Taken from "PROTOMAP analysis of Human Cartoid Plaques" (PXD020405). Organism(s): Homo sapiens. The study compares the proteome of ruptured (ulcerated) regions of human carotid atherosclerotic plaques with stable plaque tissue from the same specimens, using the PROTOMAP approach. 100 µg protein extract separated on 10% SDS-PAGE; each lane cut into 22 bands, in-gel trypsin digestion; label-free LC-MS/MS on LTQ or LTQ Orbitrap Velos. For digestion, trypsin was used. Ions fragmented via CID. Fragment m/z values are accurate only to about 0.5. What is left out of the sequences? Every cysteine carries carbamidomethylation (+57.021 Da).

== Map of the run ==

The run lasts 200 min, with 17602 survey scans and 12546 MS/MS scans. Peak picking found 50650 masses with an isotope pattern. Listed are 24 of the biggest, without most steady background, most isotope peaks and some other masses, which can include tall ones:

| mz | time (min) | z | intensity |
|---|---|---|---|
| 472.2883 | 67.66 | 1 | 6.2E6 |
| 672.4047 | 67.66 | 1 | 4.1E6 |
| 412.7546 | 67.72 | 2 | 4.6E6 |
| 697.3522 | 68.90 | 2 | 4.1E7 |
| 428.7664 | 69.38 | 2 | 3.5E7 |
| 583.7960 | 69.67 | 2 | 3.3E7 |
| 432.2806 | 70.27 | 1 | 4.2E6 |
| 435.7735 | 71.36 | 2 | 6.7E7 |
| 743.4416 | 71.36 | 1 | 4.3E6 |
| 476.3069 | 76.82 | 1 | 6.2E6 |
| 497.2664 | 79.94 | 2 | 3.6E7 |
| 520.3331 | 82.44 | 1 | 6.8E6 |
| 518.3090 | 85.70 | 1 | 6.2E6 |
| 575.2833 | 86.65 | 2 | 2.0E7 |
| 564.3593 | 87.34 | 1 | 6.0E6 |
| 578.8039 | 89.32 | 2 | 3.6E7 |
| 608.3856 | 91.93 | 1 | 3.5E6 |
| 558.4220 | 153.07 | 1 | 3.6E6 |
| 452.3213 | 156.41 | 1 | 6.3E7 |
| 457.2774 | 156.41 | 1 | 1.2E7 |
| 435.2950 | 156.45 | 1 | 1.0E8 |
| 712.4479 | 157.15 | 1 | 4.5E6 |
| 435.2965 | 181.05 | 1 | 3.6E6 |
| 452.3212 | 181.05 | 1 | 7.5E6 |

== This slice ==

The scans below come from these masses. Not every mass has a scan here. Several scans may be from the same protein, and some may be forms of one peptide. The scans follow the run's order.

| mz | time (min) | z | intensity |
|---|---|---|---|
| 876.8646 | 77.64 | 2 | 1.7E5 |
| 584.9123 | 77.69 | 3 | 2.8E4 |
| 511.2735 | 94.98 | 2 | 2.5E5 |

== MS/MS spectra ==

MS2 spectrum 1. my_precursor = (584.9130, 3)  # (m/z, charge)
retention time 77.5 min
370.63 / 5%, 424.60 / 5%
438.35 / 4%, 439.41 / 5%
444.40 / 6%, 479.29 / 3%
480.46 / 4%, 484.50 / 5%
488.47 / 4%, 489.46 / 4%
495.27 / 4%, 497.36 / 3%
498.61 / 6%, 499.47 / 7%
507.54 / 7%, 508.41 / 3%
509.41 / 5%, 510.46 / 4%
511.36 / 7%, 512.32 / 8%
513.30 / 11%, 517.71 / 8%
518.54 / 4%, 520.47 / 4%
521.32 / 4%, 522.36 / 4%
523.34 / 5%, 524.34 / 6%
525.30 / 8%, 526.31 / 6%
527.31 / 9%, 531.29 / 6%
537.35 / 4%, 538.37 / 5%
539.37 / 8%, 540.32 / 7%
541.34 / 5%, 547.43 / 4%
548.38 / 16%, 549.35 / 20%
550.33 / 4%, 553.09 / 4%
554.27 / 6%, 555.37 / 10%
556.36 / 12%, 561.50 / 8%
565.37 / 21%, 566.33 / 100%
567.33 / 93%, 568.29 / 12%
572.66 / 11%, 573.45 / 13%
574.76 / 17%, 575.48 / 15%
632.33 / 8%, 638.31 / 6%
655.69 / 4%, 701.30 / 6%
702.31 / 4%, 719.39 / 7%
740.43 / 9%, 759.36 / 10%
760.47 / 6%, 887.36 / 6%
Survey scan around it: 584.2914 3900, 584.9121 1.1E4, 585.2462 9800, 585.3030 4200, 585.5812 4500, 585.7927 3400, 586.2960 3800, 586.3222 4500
Peptide call: EM[Oxidation]QNLSFQDCYSSK 90%
Protein: Enoyl-CoA hydratase, mitochondrial (ECHS1, P30084)
Interpreted peaks:
- b9^2+, 555.37
- b5, 632.33
- b6, 719.39
- y6, 759.36
- y7, 887.36

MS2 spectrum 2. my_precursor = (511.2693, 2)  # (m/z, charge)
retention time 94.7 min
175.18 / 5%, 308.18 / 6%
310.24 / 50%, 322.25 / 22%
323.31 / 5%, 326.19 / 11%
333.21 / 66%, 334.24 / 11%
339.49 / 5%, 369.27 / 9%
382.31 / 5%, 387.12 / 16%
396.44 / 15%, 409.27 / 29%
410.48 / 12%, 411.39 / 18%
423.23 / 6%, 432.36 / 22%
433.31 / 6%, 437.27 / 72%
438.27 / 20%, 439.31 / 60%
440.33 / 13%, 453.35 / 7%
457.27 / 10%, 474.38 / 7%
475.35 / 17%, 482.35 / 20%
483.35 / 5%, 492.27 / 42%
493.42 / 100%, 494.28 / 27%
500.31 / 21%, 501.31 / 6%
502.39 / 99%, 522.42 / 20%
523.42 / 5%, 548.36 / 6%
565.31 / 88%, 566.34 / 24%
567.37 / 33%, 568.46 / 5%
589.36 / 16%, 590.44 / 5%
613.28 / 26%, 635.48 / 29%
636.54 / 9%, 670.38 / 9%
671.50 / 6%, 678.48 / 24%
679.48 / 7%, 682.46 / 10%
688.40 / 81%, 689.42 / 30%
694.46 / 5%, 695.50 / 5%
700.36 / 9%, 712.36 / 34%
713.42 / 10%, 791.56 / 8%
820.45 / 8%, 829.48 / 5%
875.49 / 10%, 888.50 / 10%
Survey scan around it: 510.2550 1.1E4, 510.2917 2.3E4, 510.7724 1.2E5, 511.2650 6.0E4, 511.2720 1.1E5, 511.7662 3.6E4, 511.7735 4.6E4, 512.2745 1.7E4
Peptide call: LSGELISM[Oxidation]R 90%; ETLLQDFR 5%
Protein: Potassium channel subfamily K member 12 (KCNK12, Q9HB15)
Interpreted peaks for the leading candidate:
- y1, 175.18
- y2, 322.25
- b4-18, 369.27
- b4, 387.12
- y3, 409.27
- y7^2+, 411.39
- b5-18, 482.35
- b5, 500.31
- b5 13C, 501.31
- prec-18^2+, 502.39
- y4, 522.42
- y4 13C, 523.42
- y5, 635.48
- y5 13C, 636.54
- b7-18, 682.46
- b7, 700.36
- b8-18, 829.48

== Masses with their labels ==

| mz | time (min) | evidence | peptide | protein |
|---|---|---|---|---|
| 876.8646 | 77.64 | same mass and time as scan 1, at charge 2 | EM[Oxidation]QNLSFQDCYSSK | ECHS1 |
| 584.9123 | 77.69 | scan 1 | EM[Oxidation]QNLSFQDCYSSK | ECHS1 |
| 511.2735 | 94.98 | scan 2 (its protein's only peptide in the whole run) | LSGELISM[Oxidation]R | KCNK12 (rests on one peptide) |